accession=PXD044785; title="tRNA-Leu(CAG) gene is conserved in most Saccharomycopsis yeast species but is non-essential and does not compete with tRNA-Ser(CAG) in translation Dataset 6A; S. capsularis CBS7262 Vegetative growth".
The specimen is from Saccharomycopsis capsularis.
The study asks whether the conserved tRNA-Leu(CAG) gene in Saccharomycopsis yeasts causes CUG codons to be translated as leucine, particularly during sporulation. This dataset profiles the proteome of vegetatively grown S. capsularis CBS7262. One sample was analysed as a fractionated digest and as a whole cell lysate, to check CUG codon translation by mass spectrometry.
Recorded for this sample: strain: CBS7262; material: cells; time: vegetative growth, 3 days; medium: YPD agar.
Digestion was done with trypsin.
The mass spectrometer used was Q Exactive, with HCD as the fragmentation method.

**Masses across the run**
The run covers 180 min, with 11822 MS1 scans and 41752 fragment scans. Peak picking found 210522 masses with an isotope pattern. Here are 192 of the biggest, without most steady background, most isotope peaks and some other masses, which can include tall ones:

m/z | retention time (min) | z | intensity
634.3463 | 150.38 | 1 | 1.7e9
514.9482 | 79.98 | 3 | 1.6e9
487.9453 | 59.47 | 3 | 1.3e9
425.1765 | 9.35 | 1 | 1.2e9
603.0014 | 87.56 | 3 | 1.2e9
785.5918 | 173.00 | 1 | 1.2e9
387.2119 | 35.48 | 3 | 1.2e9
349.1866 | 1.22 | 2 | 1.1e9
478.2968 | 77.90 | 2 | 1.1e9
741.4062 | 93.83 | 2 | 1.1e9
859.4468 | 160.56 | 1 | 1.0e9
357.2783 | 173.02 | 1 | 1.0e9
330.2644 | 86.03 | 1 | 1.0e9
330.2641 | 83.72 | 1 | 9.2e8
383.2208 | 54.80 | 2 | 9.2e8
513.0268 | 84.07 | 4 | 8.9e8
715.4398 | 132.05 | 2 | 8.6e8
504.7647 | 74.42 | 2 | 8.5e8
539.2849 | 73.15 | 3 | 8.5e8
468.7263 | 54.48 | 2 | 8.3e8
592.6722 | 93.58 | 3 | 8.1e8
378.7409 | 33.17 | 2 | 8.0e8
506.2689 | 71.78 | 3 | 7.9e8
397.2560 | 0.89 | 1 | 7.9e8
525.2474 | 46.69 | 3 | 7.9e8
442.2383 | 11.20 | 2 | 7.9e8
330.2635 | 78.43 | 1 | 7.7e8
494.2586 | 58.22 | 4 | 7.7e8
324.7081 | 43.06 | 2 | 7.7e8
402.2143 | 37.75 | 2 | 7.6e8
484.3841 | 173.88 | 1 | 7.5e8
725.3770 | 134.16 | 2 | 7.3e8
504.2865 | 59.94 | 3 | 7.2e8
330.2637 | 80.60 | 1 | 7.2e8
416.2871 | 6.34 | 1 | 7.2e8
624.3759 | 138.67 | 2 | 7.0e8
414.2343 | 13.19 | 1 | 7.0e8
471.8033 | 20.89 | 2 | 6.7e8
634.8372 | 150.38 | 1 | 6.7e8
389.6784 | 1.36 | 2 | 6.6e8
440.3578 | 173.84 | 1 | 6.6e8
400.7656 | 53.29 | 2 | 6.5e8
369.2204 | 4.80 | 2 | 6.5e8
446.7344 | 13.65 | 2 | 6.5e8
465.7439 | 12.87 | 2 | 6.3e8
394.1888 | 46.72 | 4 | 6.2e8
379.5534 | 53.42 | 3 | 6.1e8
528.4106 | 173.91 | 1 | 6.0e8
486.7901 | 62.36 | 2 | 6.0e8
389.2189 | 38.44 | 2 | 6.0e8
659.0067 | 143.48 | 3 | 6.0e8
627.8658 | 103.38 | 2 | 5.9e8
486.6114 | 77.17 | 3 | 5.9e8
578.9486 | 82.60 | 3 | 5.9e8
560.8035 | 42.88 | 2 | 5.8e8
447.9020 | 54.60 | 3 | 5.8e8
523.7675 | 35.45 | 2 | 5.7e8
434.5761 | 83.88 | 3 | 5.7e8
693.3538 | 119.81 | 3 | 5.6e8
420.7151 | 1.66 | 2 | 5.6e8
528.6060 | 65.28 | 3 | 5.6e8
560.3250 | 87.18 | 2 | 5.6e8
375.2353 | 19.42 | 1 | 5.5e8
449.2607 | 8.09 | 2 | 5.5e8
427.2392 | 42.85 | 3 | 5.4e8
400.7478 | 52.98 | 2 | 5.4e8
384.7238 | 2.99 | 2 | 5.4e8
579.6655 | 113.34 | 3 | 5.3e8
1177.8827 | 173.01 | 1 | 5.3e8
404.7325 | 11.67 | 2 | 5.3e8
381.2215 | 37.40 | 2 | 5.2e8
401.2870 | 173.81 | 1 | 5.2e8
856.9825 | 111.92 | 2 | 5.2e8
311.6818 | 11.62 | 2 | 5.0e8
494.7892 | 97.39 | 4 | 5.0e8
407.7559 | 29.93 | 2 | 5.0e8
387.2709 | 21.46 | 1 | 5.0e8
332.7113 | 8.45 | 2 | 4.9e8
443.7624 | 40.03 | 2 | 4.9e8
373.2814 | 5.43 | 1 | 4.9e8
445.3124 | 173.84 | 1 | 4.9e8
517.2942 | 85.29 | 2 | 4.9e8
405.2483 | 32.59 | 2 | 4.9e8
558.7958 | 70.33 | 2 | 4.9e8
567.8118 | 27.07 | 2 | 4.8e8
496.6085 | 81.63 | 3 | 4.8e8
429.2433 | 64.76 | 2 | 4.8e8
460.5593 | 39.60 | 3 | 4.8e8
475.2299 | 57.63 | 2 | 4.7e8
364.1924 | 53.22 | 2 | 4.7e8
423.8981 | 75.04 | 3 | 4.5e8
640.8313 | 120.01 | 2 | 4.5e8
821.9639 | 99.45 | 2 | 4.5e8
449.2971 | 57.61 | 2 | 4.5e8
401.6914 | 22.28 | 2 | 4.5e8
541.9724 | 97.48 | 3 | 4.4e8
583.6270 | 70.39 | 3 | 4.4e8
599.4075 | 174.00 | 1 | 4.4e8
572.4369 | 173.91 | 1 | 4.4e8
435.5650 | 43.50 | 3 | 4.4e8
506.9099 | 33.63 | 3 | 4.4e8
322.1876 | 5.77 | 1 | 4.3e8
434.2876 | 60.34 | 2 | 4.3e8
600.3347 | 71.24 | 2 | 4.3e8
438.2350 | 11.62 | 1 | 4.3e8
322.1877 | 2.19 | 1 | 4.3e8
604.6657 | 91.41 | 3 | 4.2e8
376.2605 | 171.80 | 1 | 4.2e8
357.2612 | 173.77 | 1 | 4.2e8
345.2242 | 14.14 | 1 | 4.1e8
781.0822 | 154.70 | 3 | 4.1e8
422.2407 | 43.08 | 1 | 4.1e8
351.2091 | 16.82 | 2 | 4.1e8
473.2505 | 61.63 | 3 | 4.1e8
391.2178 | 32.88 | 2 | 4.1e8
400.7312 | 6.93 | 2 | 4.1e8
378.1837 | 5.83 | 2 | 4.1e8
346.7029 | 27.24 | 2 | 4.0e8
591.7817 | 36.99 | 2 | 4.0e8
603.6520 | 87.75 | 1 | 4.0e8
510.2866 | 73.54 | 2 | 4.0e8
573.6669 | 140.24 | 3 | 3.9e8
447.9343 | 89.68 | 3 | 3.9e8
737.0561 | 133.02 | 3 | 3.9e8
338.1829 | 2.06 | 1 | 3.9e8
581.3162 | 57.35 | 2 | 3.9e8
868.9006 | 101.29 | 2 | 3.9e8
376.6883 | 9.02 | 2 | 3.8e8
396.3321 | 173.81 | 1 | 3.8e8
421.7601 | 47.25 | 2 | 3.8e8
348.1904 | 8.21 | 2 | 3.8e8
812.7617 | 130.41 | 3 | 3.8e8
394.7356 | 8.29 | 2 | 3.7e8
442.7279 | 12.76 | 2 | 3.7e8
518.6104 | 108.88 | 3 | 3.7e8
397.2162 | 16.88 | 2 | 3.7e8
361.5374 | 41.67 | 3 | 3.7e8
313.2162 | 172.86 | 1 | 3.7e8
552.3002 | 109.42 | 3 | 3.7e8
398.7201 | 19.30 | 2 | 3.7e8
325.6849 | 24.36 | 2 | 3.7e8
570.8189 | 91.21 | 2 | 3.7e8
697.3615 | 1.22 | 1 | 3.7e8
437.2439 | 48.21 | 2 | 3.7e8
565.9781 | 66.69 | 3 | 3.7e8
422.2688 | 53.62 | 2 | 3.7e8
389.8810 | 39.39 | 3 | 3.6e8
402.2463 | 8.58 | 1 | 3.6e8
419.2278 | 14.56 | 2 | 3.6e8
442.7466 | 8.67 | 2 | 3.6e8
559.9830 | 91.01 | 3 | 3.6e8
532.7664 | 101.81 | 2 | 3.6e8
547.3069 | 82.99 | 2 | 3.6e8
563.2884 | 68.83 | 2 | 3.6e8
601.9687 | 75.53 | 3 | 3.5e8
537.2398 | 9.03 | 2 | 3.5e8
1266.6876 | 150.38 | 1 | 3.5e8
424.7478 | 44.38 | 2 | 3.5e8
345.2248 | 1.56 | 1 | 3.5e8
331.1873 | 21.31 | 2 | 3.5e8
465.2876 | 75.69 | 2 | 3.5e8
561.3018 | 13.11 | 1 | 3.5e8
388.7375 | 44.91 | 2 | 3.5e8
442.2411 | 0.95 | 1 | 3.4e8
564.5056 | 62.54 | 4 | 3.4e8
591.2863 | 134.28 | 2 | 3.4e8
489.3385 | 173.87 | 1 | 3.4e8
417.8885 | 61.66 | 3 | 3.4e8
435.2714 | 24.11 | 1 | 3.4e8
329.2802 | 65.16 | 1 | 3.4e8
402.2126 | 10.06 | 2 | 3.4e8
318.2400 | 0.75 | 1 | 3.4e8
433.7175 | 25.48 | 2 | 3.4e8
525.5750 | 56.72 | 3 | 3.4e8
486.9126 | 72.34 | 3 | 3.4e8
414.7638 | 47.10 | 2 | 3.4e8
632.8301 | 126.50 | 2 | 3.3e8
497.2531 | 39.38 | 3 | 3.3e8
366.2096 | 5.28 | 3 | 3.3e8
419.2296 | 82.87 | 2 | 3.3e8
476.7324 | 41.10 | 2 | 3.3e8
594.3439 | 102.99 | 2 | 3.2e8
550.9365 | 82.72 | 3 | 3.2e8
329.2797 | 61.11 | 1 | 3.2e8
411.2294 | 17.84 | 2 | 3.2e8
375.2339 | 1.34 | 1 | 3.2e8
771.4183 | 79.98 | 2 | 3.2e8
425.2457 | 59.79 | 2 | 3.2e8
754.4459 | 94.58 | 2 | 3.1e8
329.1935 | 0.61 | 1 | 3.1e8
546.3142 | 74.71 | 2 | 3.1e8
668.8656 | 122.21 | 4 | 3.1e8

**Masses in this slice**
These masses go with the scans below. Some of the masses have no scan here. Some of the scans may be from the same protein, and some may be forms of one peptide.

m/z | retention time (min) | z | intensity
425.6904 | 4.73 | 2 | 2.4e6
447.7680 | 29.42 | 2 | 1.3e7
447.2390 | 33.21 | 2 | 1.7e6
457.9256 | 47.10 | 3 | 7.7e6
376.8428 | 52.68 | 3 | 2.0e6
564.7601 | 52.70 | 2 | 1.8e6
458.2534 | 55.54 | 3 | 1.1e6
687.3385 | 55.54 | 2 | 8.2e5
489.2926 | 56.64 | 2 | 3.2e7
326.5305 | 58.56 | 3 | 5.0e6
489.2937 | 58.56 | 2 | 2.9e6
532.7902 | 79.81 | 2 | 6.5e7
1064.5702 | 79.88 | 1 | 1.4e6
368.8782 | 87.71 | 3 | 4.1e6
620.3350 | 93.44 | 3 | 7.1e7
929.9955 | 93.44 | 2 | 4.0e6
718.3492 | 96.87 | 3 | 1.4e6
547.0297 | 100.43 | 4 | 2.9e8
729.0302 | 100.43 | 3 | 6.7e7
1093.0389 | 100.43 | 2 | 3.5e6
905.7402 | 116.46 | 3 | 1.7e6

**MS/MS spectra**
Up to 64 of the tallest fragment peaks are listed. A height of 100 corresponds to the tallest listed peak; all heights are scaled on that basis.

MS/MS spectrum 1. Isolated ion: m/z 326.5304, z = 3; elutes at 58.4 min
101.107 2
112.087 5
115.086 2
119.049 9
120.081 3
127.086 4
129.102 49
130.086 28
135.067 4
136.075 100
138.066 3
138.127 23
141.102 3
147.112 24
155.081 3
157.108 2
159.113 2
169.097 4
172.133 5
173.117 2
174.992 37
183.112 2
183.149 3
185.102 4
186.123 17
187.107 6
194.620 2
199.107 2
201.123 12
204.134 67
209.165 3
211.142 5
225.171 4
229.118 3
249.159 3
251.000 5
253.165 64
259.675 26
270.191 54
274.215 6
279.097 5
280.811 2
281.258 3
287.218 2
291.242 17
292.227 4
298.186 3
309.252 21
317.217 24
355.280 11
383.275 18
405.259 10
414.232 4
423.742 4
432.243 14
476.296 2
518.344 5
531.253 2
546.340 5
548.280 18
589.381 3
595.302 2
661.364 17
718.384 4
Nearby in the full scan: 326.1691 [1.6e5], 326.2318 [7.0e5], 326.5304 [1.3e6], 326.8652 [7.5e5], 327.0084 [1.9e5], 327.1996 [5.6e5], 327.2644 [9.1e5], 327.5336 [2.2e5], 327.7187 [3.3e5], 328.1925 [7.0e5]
Fragment ions: 147.112: y1 | 204.134: y2 | 317.217: y3 | 159.113: y3 2+ | 270.191: b2 | 548.280: b4 | 661.364: b5 | 129.102: y1-H2O | 130.086: y1-NH3 | 186.123: y2-H2O | 187.107: y2-NH3 | 253.165: b2-NH3 | 127.086: b2-NH3 2+ | 531.253: b4-NH3 | 201.123: internal-LD-CO | 229.118: internal-LD | 279.097: internal-DY | 101.107: Imm-K | 112.087: Imm-R-NH3 | 136.075: Imm-Y
Putative IDs: {"RLDYILGK": "98%"}
Protein: Phosphoribosylaminoimidazole carboxylase (DASC09_013710, A0AAV5QH96, Saccharomycopsis crataegensis)

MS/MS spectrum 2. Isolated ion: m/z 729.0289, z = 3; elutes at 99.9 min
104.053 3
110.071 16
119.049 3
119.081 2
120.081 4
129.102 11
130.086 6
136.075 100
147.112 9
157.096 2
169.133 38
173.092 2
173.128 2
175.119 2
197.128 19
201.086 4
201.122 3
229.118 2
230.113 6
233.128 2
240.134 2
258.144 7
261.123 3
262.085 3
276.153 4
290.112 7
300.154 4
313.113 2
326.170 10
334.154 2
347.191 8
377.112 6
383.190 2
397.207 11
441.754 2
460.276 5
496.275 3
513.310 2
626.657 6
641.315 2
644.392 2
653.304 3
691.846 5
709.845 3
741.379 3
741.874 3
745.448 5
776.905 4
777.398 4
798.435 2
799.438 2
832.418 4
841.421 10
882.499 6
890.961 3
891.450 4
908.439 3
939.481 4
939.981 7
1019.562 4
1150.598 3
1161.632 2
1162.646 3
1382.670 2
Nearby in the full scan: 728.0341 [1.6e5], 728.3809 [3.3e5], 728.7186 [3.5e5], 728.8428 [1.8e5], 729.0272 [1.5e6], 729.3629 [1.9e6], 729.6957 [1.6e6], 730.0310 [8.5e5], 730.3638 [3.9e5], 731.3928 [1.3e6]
Fragment ions: 147.112: y1 | 276.153: y2 | 347.191: y3 | 460.276: y4 | 644.392: y6 | 745.448: y7 | 882.499: y8 | 441.754: y8 2+ | 1019.562: y9 | 1150.598: y10 | 641.315: y11 2+ | 1382.670: y12 | 691.846: y12 2+ | 741.379: y13 2+ | 776.905: y14 2+ | 841.421: y15 2+ | 129.102: y1-H2O | 130.086: y1-NH3 | 258.144: y2-H2O | 832.418: y15-H2O 2+ | 173.092: internal-TA | 173.128: internal-VT-CO | 201.086: internal-EA | 201.122: internal-VT | 300.154: internal-EAV | 104.053: Imm-M | 110.071: Imm-H | 136.075: Imm-Y | 741.874: y13 2+ iso1
Putative IDs: {"NYP[Oxidation]IEAVTMMHHTALLAEK": "99%"}
Protein: Pyruvate kinase (DASC09_000290, A0AAV5QDD5, Saccharomycopsis crataegensis)

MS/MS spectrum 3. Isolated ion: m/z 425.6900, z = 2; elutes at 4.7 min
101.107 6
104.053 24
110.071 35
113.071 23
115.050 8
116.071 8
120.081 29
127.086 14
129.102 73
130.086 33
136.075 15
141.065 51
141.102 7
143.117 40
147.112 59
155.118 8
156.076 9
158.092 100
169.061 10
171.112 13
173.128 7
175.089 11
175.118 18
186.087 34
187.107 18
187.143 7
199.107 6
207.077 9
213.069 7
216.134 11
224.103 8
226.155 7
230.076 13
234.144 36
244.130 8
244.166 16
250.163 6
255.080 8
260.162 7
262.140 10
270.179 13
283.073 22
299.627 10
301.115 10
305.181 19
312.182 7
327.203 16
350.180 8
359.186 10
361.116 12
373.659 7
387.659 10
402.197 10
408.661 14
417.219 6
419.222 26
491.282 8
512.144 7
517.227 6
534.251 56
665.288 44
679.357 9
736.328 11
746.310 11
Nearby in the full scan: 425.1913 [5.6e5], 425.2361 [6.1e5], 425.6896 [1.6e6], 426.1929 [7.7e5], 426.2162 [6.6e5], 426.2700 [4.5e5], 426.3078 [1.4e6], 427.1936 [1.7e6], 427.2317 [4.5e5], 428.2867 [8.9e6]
Fragment ions: 147.112: y1 | 234.144: y2 | 305.181: y3 | 419.222: y4 | 534.251: y5 | 665.288: y6 | 736.328: y7 | 186.087: b2 | 129.102: y1-H2O | 130.086: y1-NH3 | 216.134: y2-H2O | 402.197: y4-NH3 | 517.227: y5-NH3 | 169.061: b2-NH3 | 158.092: a2 | 230.076: internal-DN | 301.115: internal-DNA | 361.116: internal-MDN | 101.107: Imm-K | 104.053: Imm-M
Putative IDs: {"NAMDNASK": "99%"}
Protein: ATP synthase subunit gamma (DASC09_009520, A0AAV5QFV2, Saccharomycopsis crataegensis)

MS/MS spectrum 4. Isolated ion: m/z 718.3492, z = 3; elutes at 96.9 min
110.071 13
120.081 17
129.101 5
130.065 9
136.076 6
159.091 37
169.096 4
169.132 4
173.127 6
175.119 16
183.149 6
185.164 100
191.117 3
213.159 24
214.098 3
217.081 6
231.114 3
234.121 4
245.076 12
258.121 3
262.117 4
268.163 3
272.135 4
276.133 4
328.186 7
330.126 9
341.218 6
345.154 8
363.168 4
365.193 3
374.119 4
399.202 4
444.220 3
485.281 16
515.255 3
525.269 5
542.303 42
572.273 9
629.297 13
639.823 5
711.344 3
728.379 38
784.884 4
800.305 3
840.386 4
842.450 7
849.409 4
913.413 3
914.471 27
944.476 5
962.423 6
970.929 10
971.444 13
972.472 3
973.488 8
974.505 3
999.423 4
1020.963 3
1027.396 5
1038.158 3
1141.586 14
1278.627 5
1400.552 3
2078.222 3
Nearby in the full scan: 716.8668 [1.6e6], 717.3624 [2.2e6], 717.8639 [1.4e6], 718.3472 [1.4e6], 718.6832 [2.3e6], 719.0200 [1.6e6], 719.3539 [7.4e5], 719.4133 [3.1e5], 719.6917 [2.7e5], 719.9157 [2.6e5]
Fragment ions: 175.119: y1 | 485.281: y4 | 542.303: y5 | 728.379: y6 | 914.471: y7 | 1141.586: y9 | 1278.627: y10 | 639.823: y10 2+ | 970.929: y16 2+ | 213.159: b2 | 328.186: b3 | 272.135: y2-NH3 | 525.269: y5-NH3 | 711.344: y6-NH3 | 840.386: y14-NH3 2+ | 962.423: y16-NH3 2+ | 185.164: a2 | 217.081: internal-DE-CO | 245.076: internal-DE | 365.193: internal-HNI | 374.119: internal-DEE | 110.071: Imm-H | 159.091: Imm-W
Putative IDs: {"IVDEETSTHNIWWGPVNR": "99%"}
Protein: Phosphoenolpyruvate carboxykinase (ATP) (DASC09_025290, A0AAV5QL92, Saccharomycopsis crataegensis)

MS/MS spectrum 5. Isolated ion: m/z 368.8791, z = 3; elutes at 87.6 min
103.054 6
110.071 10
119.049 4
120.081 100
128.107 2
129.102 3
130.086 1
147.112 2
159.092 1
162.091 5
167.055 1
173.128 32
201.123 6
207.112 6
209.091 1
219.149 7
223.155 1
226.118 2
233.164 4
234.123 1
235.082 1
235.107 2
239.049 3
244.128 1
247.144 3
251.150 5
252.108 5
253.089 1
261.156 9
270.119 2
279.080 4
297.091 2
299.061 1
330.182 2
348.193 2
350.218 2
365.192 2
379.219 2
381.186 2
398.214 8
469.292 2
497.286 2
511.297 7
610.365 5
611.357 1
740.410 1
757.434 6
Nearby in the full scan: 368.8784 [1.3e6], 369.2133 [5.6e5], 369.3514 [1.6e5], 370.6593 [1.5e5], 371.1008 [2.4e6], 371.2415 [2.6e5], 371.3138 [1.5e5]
Fragment ions: 147.112: y1 | 261.156: y2 | 511.297: y4 | 610.365: y5 | 757.434: y6 | 379.219: y6 2+ | 348.193: b3 | 129.102: y1-H2O | 130.086: y1-NH3 | 244.128: y2-NH3 | 740.410: y6-NH3 | 330.182: b3-H2O | 219.149: internal-FV-CO | 223.155: internal-HL-CO | 247.144: internal-FV | 251.150: internal-HL | 350.218: internal-VHL | 365.192: internal-HLN | 497.286: internal-FVHL | 110.071: Imm-H | 120.081: Imm-F
Putative IDs: {"AIYFVHLNK": "95%"}
Protein: AAA family ATPase (DASC09_038260, A0AAV5QPH5, Saccharomycopsis crataegensis)

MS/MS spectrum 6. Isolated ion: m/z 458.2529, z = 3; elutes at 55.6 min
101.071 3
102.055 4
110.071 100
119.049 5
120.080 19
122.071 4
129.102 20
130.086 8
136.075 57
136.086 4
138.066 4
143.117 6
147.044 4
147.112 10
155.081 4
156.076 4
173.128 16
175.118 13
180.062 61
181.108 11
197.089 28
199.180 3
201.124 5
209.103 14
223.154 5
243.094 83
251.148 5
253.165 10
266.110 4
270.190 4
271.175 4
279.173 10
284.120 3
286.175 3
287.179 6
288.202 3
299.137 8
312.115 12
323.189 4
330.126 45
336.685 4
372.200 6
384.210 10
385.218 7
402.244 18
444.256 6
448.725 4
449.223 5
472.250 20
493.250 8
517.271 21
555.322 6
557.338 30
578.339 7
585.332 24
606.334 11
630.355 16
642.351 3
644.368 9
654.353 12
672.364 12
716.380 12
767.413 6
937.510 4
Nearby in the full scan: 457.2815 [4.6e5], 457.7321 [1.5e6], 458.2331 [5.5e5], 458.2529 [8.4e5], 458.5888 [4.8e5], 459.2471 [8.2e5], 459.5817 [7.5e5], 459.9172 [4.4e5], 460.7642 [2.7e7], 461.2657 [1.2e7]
Fragment ions: 175.118: y1 | 288.202: y2 | 402.244: y3 | 517.271: y4 | 630.355: y5 | 767.413: y6 | 384.210: y6 2+ | 937.510: y8 | 209.103: b2 | 493.250: b6 | 606.334: b7 | 372.200: b8 2+ | 270.190: y2-H2O | 271.175: y2-NH3 | 385.218: y3-NH3 | 181.108: a2 | 578.339: a7 | 110.071: Imm-H
Putative IDs: {"HAGGIGLHIN[Deamidated]NIR": "99%"}
Protein: Ribonucleoside-diphosphate reductase (DASC09_063930, A0AAV5QWH6, Saccharomycopsis crataegensis)

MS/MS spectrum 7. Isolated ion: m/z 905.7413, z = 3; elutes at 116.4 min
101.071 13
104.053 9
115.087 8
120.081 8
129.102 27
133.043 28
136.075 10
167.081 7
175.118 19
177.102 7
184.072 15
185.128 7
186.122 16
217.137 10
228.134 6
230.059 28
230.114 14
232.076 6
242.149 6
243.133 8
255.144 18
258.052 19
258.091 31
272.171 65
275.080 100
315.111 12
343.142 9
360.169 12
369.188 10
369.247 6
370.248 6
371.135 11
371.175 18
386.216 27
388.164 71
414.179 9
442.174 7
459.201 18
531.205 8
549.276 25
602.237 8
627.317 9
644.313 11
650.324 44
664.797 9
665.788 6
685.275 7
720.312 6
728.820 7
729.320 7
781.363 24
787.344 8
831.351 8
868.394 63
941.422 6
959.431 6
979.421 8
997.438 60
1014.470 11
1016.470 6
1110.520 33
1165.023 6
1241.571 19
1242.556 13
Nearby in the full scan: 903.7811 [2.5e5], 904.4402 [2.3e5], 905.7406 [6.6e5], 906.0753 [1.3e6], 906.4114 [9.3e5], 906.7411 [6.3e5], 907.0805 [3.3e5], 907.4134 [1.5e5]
Fragment ions: 175.118: y1 | 272.171: y2 | 386.216: y3 | 549.276: y4 | 650.324: y5 | 781.363: y6 | 868.394: y7 | 997.438: y8 | 1110.520: y9 | 1241.571: y10 | 275.080: b2 | 388.164: b3 | 459.201: b4 | 644.313: b6 | 255.144: y2-NH3 | 369.188: y3-NH3 | 979.421: y8-H2O | 258.052: b2-NH3 | 371.135: b3-NH3 | 442.174: b4-NH3 | 664.797: b12-H2O 2+ | 728.820: b13-H2O 2+ | 729.320: b13-NH3 2+ | 133.043: a1 | 360.169: a3 | 185.128: internal-LA | 186.122: internal-GK | 228.134: internal-NL | 230.114: internal-TQ | 232.076: internal-C[Carbamidomethyl]A | 242.149: internal-LAG | 243.133: internal-LE | 258.091: internal-PC[Carbamidomethyl] | 371.175: internal-PC[Carbamidomethyl]I | 531.205: internal-PC[Carbamidomethyl]IC[Carbamidomethyl] | 602.237: internal-PC[Carbamidomethyl]IC[Carbamidomethyl]A | 101.071: Imm-Q | 104.053: Imm-M | 136.075: Imm-Y
Putative IDs: {"C[Carbamidomethyl]NLAGKPC[Carbamidomethyl]IC[Carbamidomethyl]ATQMLESMTYNPR": "99%"}
Protein: Pyruvate kinase (DASC09_000290, A0AAV5QDD5, Saccharomycopsis crataegensis)

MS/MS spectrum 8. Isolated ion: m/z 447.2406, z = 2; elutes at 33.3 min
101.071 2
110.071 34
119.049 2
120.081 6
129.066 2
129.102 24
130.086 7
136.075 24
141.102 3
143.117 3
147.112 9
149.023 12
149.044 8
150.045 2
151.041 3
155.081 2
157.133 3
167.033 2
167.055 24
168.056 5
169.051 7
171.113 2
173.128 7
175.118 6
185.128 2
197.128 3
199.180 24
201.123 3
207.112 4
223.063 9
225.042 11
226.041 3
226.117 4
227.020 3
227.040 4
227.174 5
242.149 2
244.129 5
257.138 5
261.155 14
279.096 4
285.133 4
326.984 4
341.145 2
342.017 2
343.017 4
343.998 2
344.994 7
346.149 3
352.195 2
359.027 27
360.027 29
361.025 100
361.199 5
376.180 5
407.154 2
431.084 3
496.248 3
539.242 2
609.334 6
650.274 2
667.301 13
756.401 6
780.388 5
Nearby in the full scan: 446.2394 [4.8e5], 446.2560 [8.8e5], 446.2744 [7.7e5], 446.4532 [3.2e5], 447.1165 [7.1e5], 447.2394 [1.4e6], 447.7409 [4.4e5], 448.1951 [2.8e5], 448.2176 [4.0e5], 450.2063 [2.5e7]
Fragment ions: 147.112: y1 | 261.155: y2 | 376.180: y3 | 539.242: y4 | 667.301: y6 | 780.388: y7 | 227.174: b2 | 129.102: y1-H2O | 130.086: y1-NH3 | 244.129: y2-NH3 | 650.274: y6-NH3 | 199.180: a2 | 242.149: internal-LGA | 407.154: internal-GAYD | 136.075: Imm-Y
Putative IDs: {"ILGAYDNK": "95%"}
Protein: Phosphoribosylaminoimidazole carboxylase (DASC09_013710, A0AAV5QH96, Saccharomycopsis crataegensis)

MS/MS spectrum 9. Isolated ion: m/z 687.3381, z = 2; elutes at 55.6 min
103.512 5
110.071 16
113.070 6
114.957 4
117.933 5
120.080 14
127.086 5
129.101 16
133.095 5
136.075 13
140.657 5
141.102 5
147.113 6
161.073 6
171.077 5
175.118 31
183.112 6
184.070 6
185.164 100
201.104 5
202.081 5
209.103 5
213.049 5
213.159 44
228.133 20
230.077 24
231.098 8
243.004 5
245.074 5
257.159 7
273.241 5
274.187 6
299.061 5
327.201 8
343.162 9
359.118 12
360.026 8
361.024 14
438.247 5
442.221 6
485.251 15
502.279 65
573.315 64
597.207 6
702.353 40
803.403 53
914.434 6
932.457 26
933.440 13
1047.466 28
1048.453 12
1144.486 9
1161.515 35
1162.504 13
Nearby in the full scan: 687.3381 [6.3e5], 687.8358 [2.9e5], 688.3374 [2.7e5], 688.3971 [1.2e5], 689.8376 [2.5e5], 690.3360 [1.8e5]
Fragment ions: 175.118: y1 | 274.187: y2 | 502.279: y4 | 573.315: y5 | 803.403: y7 | 1047.466: y9 | 1161.515: y10 | 213.159: b2 | 327.201: b3 | 257.159: y2-NH3 | 485.251: y4-NH3 | 914.434: y8-H2O | 1144.486: y10-NH3 | 185.164: a2 | 202.081: internal-ND-CO | 228.133: internal-LN | 230.077: internal-ND | 231.098: internal-SE[Methyl] | 245.074: internal-DE | 343.162: internal-LND | 359.118: internal-NDE
Putative IDs: {"VLNDESE[Methyl]APMVR": "75%"}
Protein: Deoxyhypusine hydroxylase (LIA1, A0AAV5QVH5, Saccharomycopsis crataegensis), if the peptide is right

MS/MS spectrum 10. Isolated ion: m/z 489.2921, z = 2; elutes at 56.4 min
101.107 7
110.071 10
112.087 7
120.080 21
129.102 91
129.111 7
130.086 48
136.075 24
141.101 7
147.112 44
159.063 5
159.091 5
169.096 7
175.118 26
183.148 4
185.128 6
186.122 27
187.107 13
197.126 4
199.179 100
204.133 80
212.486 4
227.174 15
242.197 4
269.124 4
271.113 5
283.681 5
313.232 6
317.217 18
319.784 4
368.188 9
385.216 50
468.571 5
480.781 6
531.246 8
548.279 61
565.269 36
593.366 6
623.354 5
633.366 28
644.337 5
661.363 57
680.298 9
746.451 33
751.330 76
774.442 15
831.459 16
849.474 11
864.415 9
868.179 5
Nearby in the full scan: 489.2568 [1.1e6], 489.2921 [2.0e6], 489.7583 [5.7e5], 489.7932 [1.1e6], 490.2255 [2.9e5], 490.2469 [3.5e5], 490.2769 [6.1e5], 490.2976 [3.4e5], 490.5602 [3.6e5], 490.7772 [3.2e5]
Same neutral mass as scan 1, in a different charge state, but 2 min earlier. Recurring here: that scan's b4, b5, y1, y2 and y3.
Fragment ions: 147.112: y1 | 204.133: y2 | 317.217: y3 | 593.366: y5 | 385.216: b3 | 548.279: b4 | 661.363: b5 | 774.442: b6 | 831.459: b7 | 129.102: y1-H2O | 130.086: y1-NH3 | 186.122: y2-H2O | 187.107: y2-NH3 | 368.188: b3-NH3 | 644.337: b5-NH3 | 129.111: a1 | 242.197: a2 | 633.366: a5 | 746.451: a6 | 480.781: precursor-NH3 2+ | 199.179: internal-IL-CO | 227.174: internal-IL | 101.107: Imm-K | 112.087: Imm-R-NH3 | 136.075: Imm-Y
Putative IDs: {"RLDYILGK": "98%"}
Protein: Phosphoribosylaminoimidazole carboxylase (DASC09_013710, A0AAV5QH96, Saccharomycopsis crataegensis)

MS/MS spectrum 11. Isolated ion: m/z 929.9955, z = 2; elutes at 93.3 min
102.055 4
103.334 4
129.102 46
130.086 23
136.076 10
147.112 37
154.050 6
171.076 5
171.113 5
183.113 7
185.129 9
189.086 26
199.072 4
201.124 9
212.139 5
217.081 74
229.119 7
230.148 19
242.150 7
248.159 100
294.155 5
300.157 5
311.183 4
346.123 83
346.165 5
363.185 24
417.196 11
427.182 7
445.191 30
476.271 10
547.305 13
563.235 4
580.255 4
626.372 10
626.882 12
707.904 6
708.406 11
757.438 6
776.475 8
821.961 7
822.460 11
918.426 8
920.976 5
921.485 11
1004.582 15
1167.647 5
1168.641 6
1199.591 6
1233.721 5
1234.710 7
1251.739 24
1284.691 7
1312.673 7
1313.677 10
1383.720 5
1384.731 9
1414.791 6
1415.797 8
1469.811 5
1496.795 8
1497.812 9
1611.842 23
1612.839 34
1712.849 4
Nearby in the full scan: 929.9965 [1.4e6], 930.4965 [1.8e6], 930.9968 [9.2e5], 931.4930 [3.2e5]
Fragment ions: 147.112: y1 | 248.159: y2 | 363.185: y3 | 476.271: y4 | 547.305: y5 | 1251.739: y12 | 626.372: y12 2+ | 1414.791: y13 | 707.904: y13 2+ | 757.438: y14 2+ | 821.961: y15 2+ | 217.081: b2 | 346.123: b3 | 445.191: b4 | 918.426: b8 | 1199.591: b11 | 1312.673: b12 | 1383.720: b13 | 1496.795: b14 | 1611.842: b15 | 129.102: y1-H2O | 130.086: y1-NH3 | 230.148: y2-H2O | 1233.721: y12-H2O | 1234.710: y12-NH3 | 199.072: b2-H2O | 427.182: b4-H2O | 189.086: a2 | 417.196: a4 | 1284.691: a12 | 921.485: precursor-NH3 2+ | 185.129: internal-LA | 201.124: internal-EV-CO | 229.119: internal-EV | 300.157: internal-ALD | 311.183: internal-PGR | 102.055: Imm-E | 136.076: Imm-Y | 822.460: y15 2+ iso1 | 1313.677: b12 iso1 | 1384.731: b13 iso1 | 1415.797: y13 iso1 | 1612.839: b15 iso1
Putative IDs: {"SEEVYPGRPLAIALDTK": "99%"}
Protein: Pyruvate kinase (DASC09_000290, A0AAV5QDD5, Saccharomycopsis crataegensis)

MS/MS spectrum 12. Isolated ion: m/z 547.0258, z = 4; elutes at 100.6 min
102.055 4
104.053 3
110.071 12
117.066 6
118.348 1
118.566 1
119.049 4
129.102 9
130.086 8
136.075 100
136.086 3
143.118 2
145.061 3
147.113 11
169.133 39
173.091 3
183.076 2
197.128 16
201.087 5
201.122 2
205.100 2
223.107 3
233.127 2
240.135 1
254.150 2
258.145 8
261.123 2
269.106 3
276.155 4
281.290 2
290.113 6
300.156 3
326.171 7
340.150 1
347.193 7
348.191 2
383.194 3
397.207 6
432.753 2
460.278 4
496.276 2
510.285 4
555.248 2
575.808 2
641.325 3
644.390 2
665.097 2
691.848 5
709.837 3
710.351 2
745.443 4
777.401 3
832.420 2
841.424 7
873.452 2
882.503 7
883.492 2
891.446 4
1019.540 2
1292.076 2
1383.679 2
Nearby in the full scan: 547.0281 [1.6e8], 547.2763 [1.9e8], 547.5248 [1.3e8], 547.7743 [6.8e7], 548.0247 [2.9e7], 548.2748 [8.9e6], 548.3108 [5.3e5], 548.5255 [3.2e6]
The same neutral mass as scan 2, at another charge. Shared peaks include that scan's y2, y3, y4, y7, y8, y11 2+, y12 2+ and y15 2+.
Fragment ions: 147.113: y1 | 276.155: y2 | 347.193: y3 | 460.278: y4 | 745.443: y7 | 882.503: y8 | 510.285: y9 2+ | 575.808: y10 2+ | 641.325: y11 2+ | 691.848: y12 2+ | 841.424: y15 2+ | 129.102: y1-H2O | 130.086: y1-NH3 | 258.145: y2-H2O | 432.753: y8-H2O 2+ | 832.420: y15-H2O 2+ | 173.091: internal-TA | 183.076: internal-EA-H2O | 201.087: internal-EA | 201.122: internal-VT | 269.106: internal-MH | 300.156: internal-EAV | 102.055: Imm-E | 104.053: Imm-M | 110.071: Imm-H | 136.075: Imm-Y
Putative IDs: {"NYP[Oxidation]IEAVTMMHHTALLAEK": "99%"}
Protein: Pyruvate kinase (DASC09_000290, A0AAV5QDD5, Saccharomycopsis crataegensis)

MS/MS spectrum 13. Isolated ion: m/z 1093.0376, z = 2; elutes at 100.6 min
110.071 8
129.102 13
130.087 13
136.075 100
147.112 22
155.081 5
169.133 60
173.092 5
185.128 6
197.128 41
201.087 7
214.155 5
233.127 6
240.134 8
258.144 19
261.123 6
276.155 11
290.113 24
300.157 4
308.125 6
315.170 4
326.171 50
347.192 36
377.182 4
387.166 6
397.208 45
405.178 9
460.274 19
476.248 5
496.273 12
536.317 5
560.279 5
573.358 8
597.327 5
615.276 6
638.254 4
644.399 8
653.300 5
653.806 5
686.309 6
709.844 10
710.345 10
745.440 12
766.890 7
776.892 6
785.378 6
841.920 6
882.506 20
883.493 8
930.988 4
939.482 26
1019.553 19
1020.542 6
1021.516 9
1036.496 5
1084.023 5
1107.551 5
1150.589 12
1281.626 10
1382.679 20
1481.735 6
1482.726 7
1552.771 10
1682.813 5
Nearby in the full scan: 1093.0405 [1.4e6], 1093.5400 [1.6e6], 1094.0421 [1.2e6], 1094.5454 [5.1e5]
The same neutral mass as scan 2, in a different charge state. Shared peaks include that scan's y4, y6, y7, y8, y9, y10, y12 and y14 2+.
Fragment ions: 147.112: y1 | 276.155: y2 | 347.192: y3 | 460.274: y4 | 573.358: y5 | 644.399: y6 | 745.440: y7 | 882.506: y8 | 1019.553: y9 | 1150.589: y10 | 1281.626: y11 | 1382.679: y12 | 1481.735: y13 | 1552.771: y14 | 776.892: y14 2+ | 129.102: y1-H2O | 130.087: y1-NH3 | 258.144: y2-H2O | 615.276: b5-H2O | 686.309: b6-H2O | 785.378: b7-H2O | 1084.023: precursor-H2O 2+ | 155.081: internal-TA-H2O | 173.092: internal-TA | 185.128: internal-AL | 201.087: internal-EA | 110.071: Imm-H | 136.075: Imm-Y | 1482.726: y13 iso1
Putative IDs: {"NYP[Oxidation]IEAVTMMHHTALLAEK": "99%"}
Protein: Pyruvate kinase (DASC09_000290, A0AAV5QDD5, Saccharomycopsis crataegensis)

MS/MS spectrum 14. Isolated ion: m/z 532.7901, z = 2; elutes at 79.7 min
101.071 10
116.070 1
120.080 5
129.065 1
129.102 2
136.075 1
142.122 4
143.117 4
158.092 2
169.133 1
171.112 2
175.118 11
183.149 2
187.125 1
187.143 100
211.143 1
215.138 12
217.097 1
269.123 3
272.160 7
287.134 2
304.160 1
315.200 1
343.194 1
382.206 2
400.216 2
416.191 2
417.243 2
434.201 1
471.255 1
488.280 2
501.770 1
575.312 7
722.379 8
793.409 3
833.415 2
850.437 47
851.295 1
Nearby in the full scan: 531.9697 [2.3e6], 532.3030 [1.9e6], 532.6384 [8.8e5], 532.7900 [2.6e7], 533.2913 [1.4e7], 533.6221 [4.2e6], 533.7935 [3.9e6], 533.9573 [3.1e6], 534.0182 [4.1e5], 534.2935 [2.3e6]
Fragment ions: 175.118: y1 | 304.160: y2 | 417.243: y3 | 488.280: y4 | 575.312: y5 | 722.379: y6 | 793.409: y7 | 850.437: y8 | 215.138: b2 | 272.160: b3 | 343.194: b4 | 158.092: y1-NH3 | 287.134: y2-NH3 | 400.216: y3-NH3 | 471.255: y4-NH3 | 833.415: y8-NH3 | 187.143: a2 | 315.200: a4 | 101.071: internal-GA-CO | 129.065: internal-GA | 143.117: internal-IG-CO | 171.112: internal-IG | 120.080: Imm-F
Putative IDs: {"TIGAFSALER": "99%"}
Protein: ATP-dependent 6-phosphofructokinase (DASC09_060710, A0AAV5QVX4, Saccharomycopsis crataegensis)

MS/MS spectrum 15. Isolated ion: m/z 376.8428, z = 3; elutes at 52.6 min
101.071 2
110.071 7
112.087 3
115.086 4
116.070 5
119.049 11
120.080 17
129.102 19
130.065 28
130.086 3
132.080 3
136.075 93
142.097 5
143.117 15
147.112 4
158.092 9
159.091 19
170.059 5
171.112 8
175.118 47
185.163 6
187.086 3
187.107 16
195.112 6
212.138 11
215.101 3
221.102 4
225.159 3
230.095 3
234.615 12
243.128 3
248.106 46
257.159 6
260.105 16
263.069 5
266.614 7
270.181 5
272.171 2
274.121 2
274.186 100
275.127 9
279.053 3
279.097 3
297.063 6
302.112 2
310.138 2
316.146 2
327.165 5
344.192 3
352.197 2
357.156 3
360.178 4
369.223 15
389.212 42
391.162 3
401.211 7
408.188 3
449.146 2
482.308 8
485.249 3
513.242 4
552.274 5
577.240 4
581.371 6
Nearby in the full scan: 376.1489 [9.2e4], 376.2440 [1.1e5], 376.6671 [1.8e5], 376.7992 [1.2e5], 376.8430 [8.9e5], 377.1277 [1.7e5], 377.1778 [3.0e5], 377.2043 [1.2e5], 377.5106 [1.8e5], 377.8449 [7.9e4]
Fragment ions: 175.118: y1 | 274.186: y2 | 389.212: y3 | 195.112: y3 2+ | 552.274: y4 | 391.162: b3 | 577.240: b4 | 158.092: y1-NH3 | 257.159: y2-NH3 | 212.138: b2-CH4SO | 327.165: b3-CH4SO | 513.242: b4-CH4SO | 187.107: internal-DV-CO | 215.101: internal-DV | 263.069: internal-M[Oxidation]D | 279.097: internal-YD | 302.112: internal-DW | 449.146: internal-M[Oxidation]DW | 112.087: Imm-R-NH3 | 136.075: Imm-Y | 159.091: Imm-W
Putative IDs: {"KM[Oxidation]DWYDVR": "99%"}
Protein: ATP-dependent 6-phosphofructokinase (DASC09_060710, A0AAV5QVX4, Saccharomycopsis crataegensis)

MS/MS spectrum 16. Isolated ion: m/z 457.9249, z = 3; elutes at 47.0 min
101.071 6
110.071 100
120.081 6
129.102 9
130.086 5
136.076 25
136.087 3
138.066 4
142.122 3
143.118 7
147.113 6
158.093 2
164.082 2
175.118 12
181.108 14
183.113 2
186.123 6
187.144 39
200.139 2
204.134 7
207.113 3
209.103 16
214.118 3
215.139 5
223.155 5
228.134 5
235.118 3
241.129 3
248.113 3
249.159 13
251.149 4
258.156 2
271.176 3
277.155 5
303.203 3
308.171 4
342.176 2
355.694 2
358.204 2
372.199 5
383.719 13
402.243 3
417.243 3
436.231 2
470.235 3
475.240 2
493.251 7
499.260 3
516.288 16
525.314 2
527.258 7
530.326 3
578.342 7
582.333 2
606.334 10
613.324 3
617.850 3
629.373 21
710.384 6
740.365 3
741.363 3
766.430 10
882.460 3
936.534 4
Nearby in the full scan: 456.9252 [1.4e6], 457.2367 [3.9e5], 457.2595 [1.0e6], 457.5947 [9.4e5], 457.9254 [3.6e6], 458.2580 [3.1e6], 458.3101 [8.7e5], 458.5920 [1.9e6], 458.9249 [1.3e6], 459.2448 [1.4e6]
Compared with scan 6, the neutral mass is about 0.98 Da lighter. Shared peaks include that scan's b2, b6, b7, b8 2+, y1 and y3. Moved by the same mass, divided by the ion's charge: that scan's y4 to 516.288, y5 to 629.373, y6 to 766.430, y6 2+ to 383.719, y8 to 936.534.
Fragment ions: 175.118: y1 | 402.243: y3 | 516.288: y4 | 629.373: y5 | 766.430: y6 | 383.719: y6 2+ | 936.534: y8 | 525.314: y9 2+ | 582.333: y11 2+ | 617.850: y12 2+ | 209.103: b2 | 436.231: b5 | 493.251: b6 | 606.334: b7 | 372.199: b8 2+ | 158.093: y1-NH3 | 271.176: y2-NH3 | 499.260: y4-NH3 | 248.113: b3-H2O | 475.240: b6-H2O | 181.108: a2 | 578.342: a7 | 200.139: internal-IN-CO | 223.155: internal-LH-CO | 228.134: internal-IN | 251.149: internal-LH | 308.171: internal-GLH | 342.176: internal-INN | 110.071: Imm-H
Putative IDs: {"HAGGIGLHINNIR": "99%"}
Protein: Ribonucleoside-diphosphate reductase (DASC09_063930, A0AAV5QWH6, Saccharomycopsis crataegensis)

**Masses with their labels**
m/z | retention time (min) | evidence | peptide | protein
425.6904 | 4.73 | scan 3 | NAMDNASK | ATP synthase subunit gamma (A0AAV5QFV2)
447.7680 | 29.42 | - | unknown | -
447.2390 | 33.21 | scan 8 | ILGAYDNK | Phosphoribosylaminoimidazole carboxylase (A0AAV5QH96)
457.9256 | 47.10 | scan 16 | HAGGIGLHINNIR | Ribonucleoside-diphosphate reductase (A0AAV5QWH6)
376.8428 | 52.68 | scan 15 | KM[Oxidation]DWYDVR | ATP-dependent 6-phosphofructokinase (A0AAV5QVX4)
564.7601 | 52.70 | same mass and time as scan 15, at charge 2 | KM[Oxidation]DWYDVR | ATP-dependent 6-phosphofructokinase (A0AAV5QVX4)
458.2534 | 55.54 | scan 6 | HAGGIGLHIN[Deamidated]NIR | Ribonucleoside-diphosphate reductase (A0AAV5QWH6)
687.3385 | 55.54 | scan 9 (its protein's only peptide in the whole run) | VLNDESE[Methyl]APMVR (uncertain) | LIA1, if the peptide is right (rests on one peptide)
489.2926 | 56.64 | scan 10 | RLDYILGK | Phosphoribosylaminoimidazole carboxylase (A0AAV5QH96)
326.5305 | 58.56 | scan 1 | RLDYILGK | Phosphoribosylaminoimidazole carboxylase (A0AAV5QH96)
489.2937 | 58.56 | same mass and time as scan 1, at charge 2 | RLDYILGK | Phosphoribosylaminoimidazole carboxylase (A0AAV5QH96)
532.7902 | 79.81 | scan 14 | TIGAFSALER | ATP-dependent 6-phosphofructokinase (A0AAV5QVX4)
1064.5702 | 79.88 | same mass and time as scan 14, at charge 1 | TIGAFSALER | ATP-dependent 6-phosphofructokinase (A0AAV5QVX4)
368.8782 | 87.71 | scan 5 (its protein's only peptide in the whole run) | AIYFVHLNK | AAA family ATPase (A0AAV5QPH5) (rests on one peptide)
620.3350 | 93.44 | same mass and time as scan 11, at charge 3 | SEEVYPGRPLAIALDTK | Pyruvate kinase (A0AAV5QDD5)
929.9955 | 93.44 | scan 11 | SEEVYPGRPLAIALDTK | Pyruvate kinase (A0AAV5QDD5)
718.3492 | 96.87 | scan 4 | IVDEETSTHNIWWGPVNR | Phosphoenolpyruvate carboxykinase (ATP) (A0AAV5QL92)
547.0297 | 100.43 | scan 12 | NYP[Oxidation]IEAVTMMHHTALLAEK | Pyruvate kinase (A0AAV5QDD5)
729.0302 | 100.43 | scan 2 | NYP[Oxidation]IEAVTMMHHTALLAEK | Pyruvate kinase (A0AAV5QDD5)
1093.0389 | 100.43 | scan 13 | NYP[Oxidation]IEAVTMMHHTALLAEK | Pyruvate kinase (A0AAV5QDD5)
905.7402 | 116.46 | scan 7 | C[Carbamidomethyl]NLAGKPC[Carbamidomethyl]IC[Carbamidomethyl]ATQMLESMTYNPR | Pyruvate kinase (A0AAV5QDD5)

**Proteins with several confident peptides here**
- Scans 1, 8 and 10: 2 peptides of Phosphoribosylaminoimidazole carboxylase (DASC09_013710, A0AAV5QH96, Saccharomycopsis crataegensis). These scans cover residues 375-382 and 529-536 of its 567 residues.
- Scans 2, 7, 11, 12 and 13: 3 peptides of Pyruvate kinase (DASC09_000290, A0AAV5QDD5, Saccharomycopsis crataegensis). These scans cover residues 75-91, 292-314 and 344-362 of its 505 residues.
- Scans 14 and 15: 2 peptides of ATP-dependent 6-phosphofructokinase (DASC09_060710, A0AAV5QVX4, Saccharomycopsis crataegensis). These scans cover residues 246-253 and 354-363 of its 974 residues.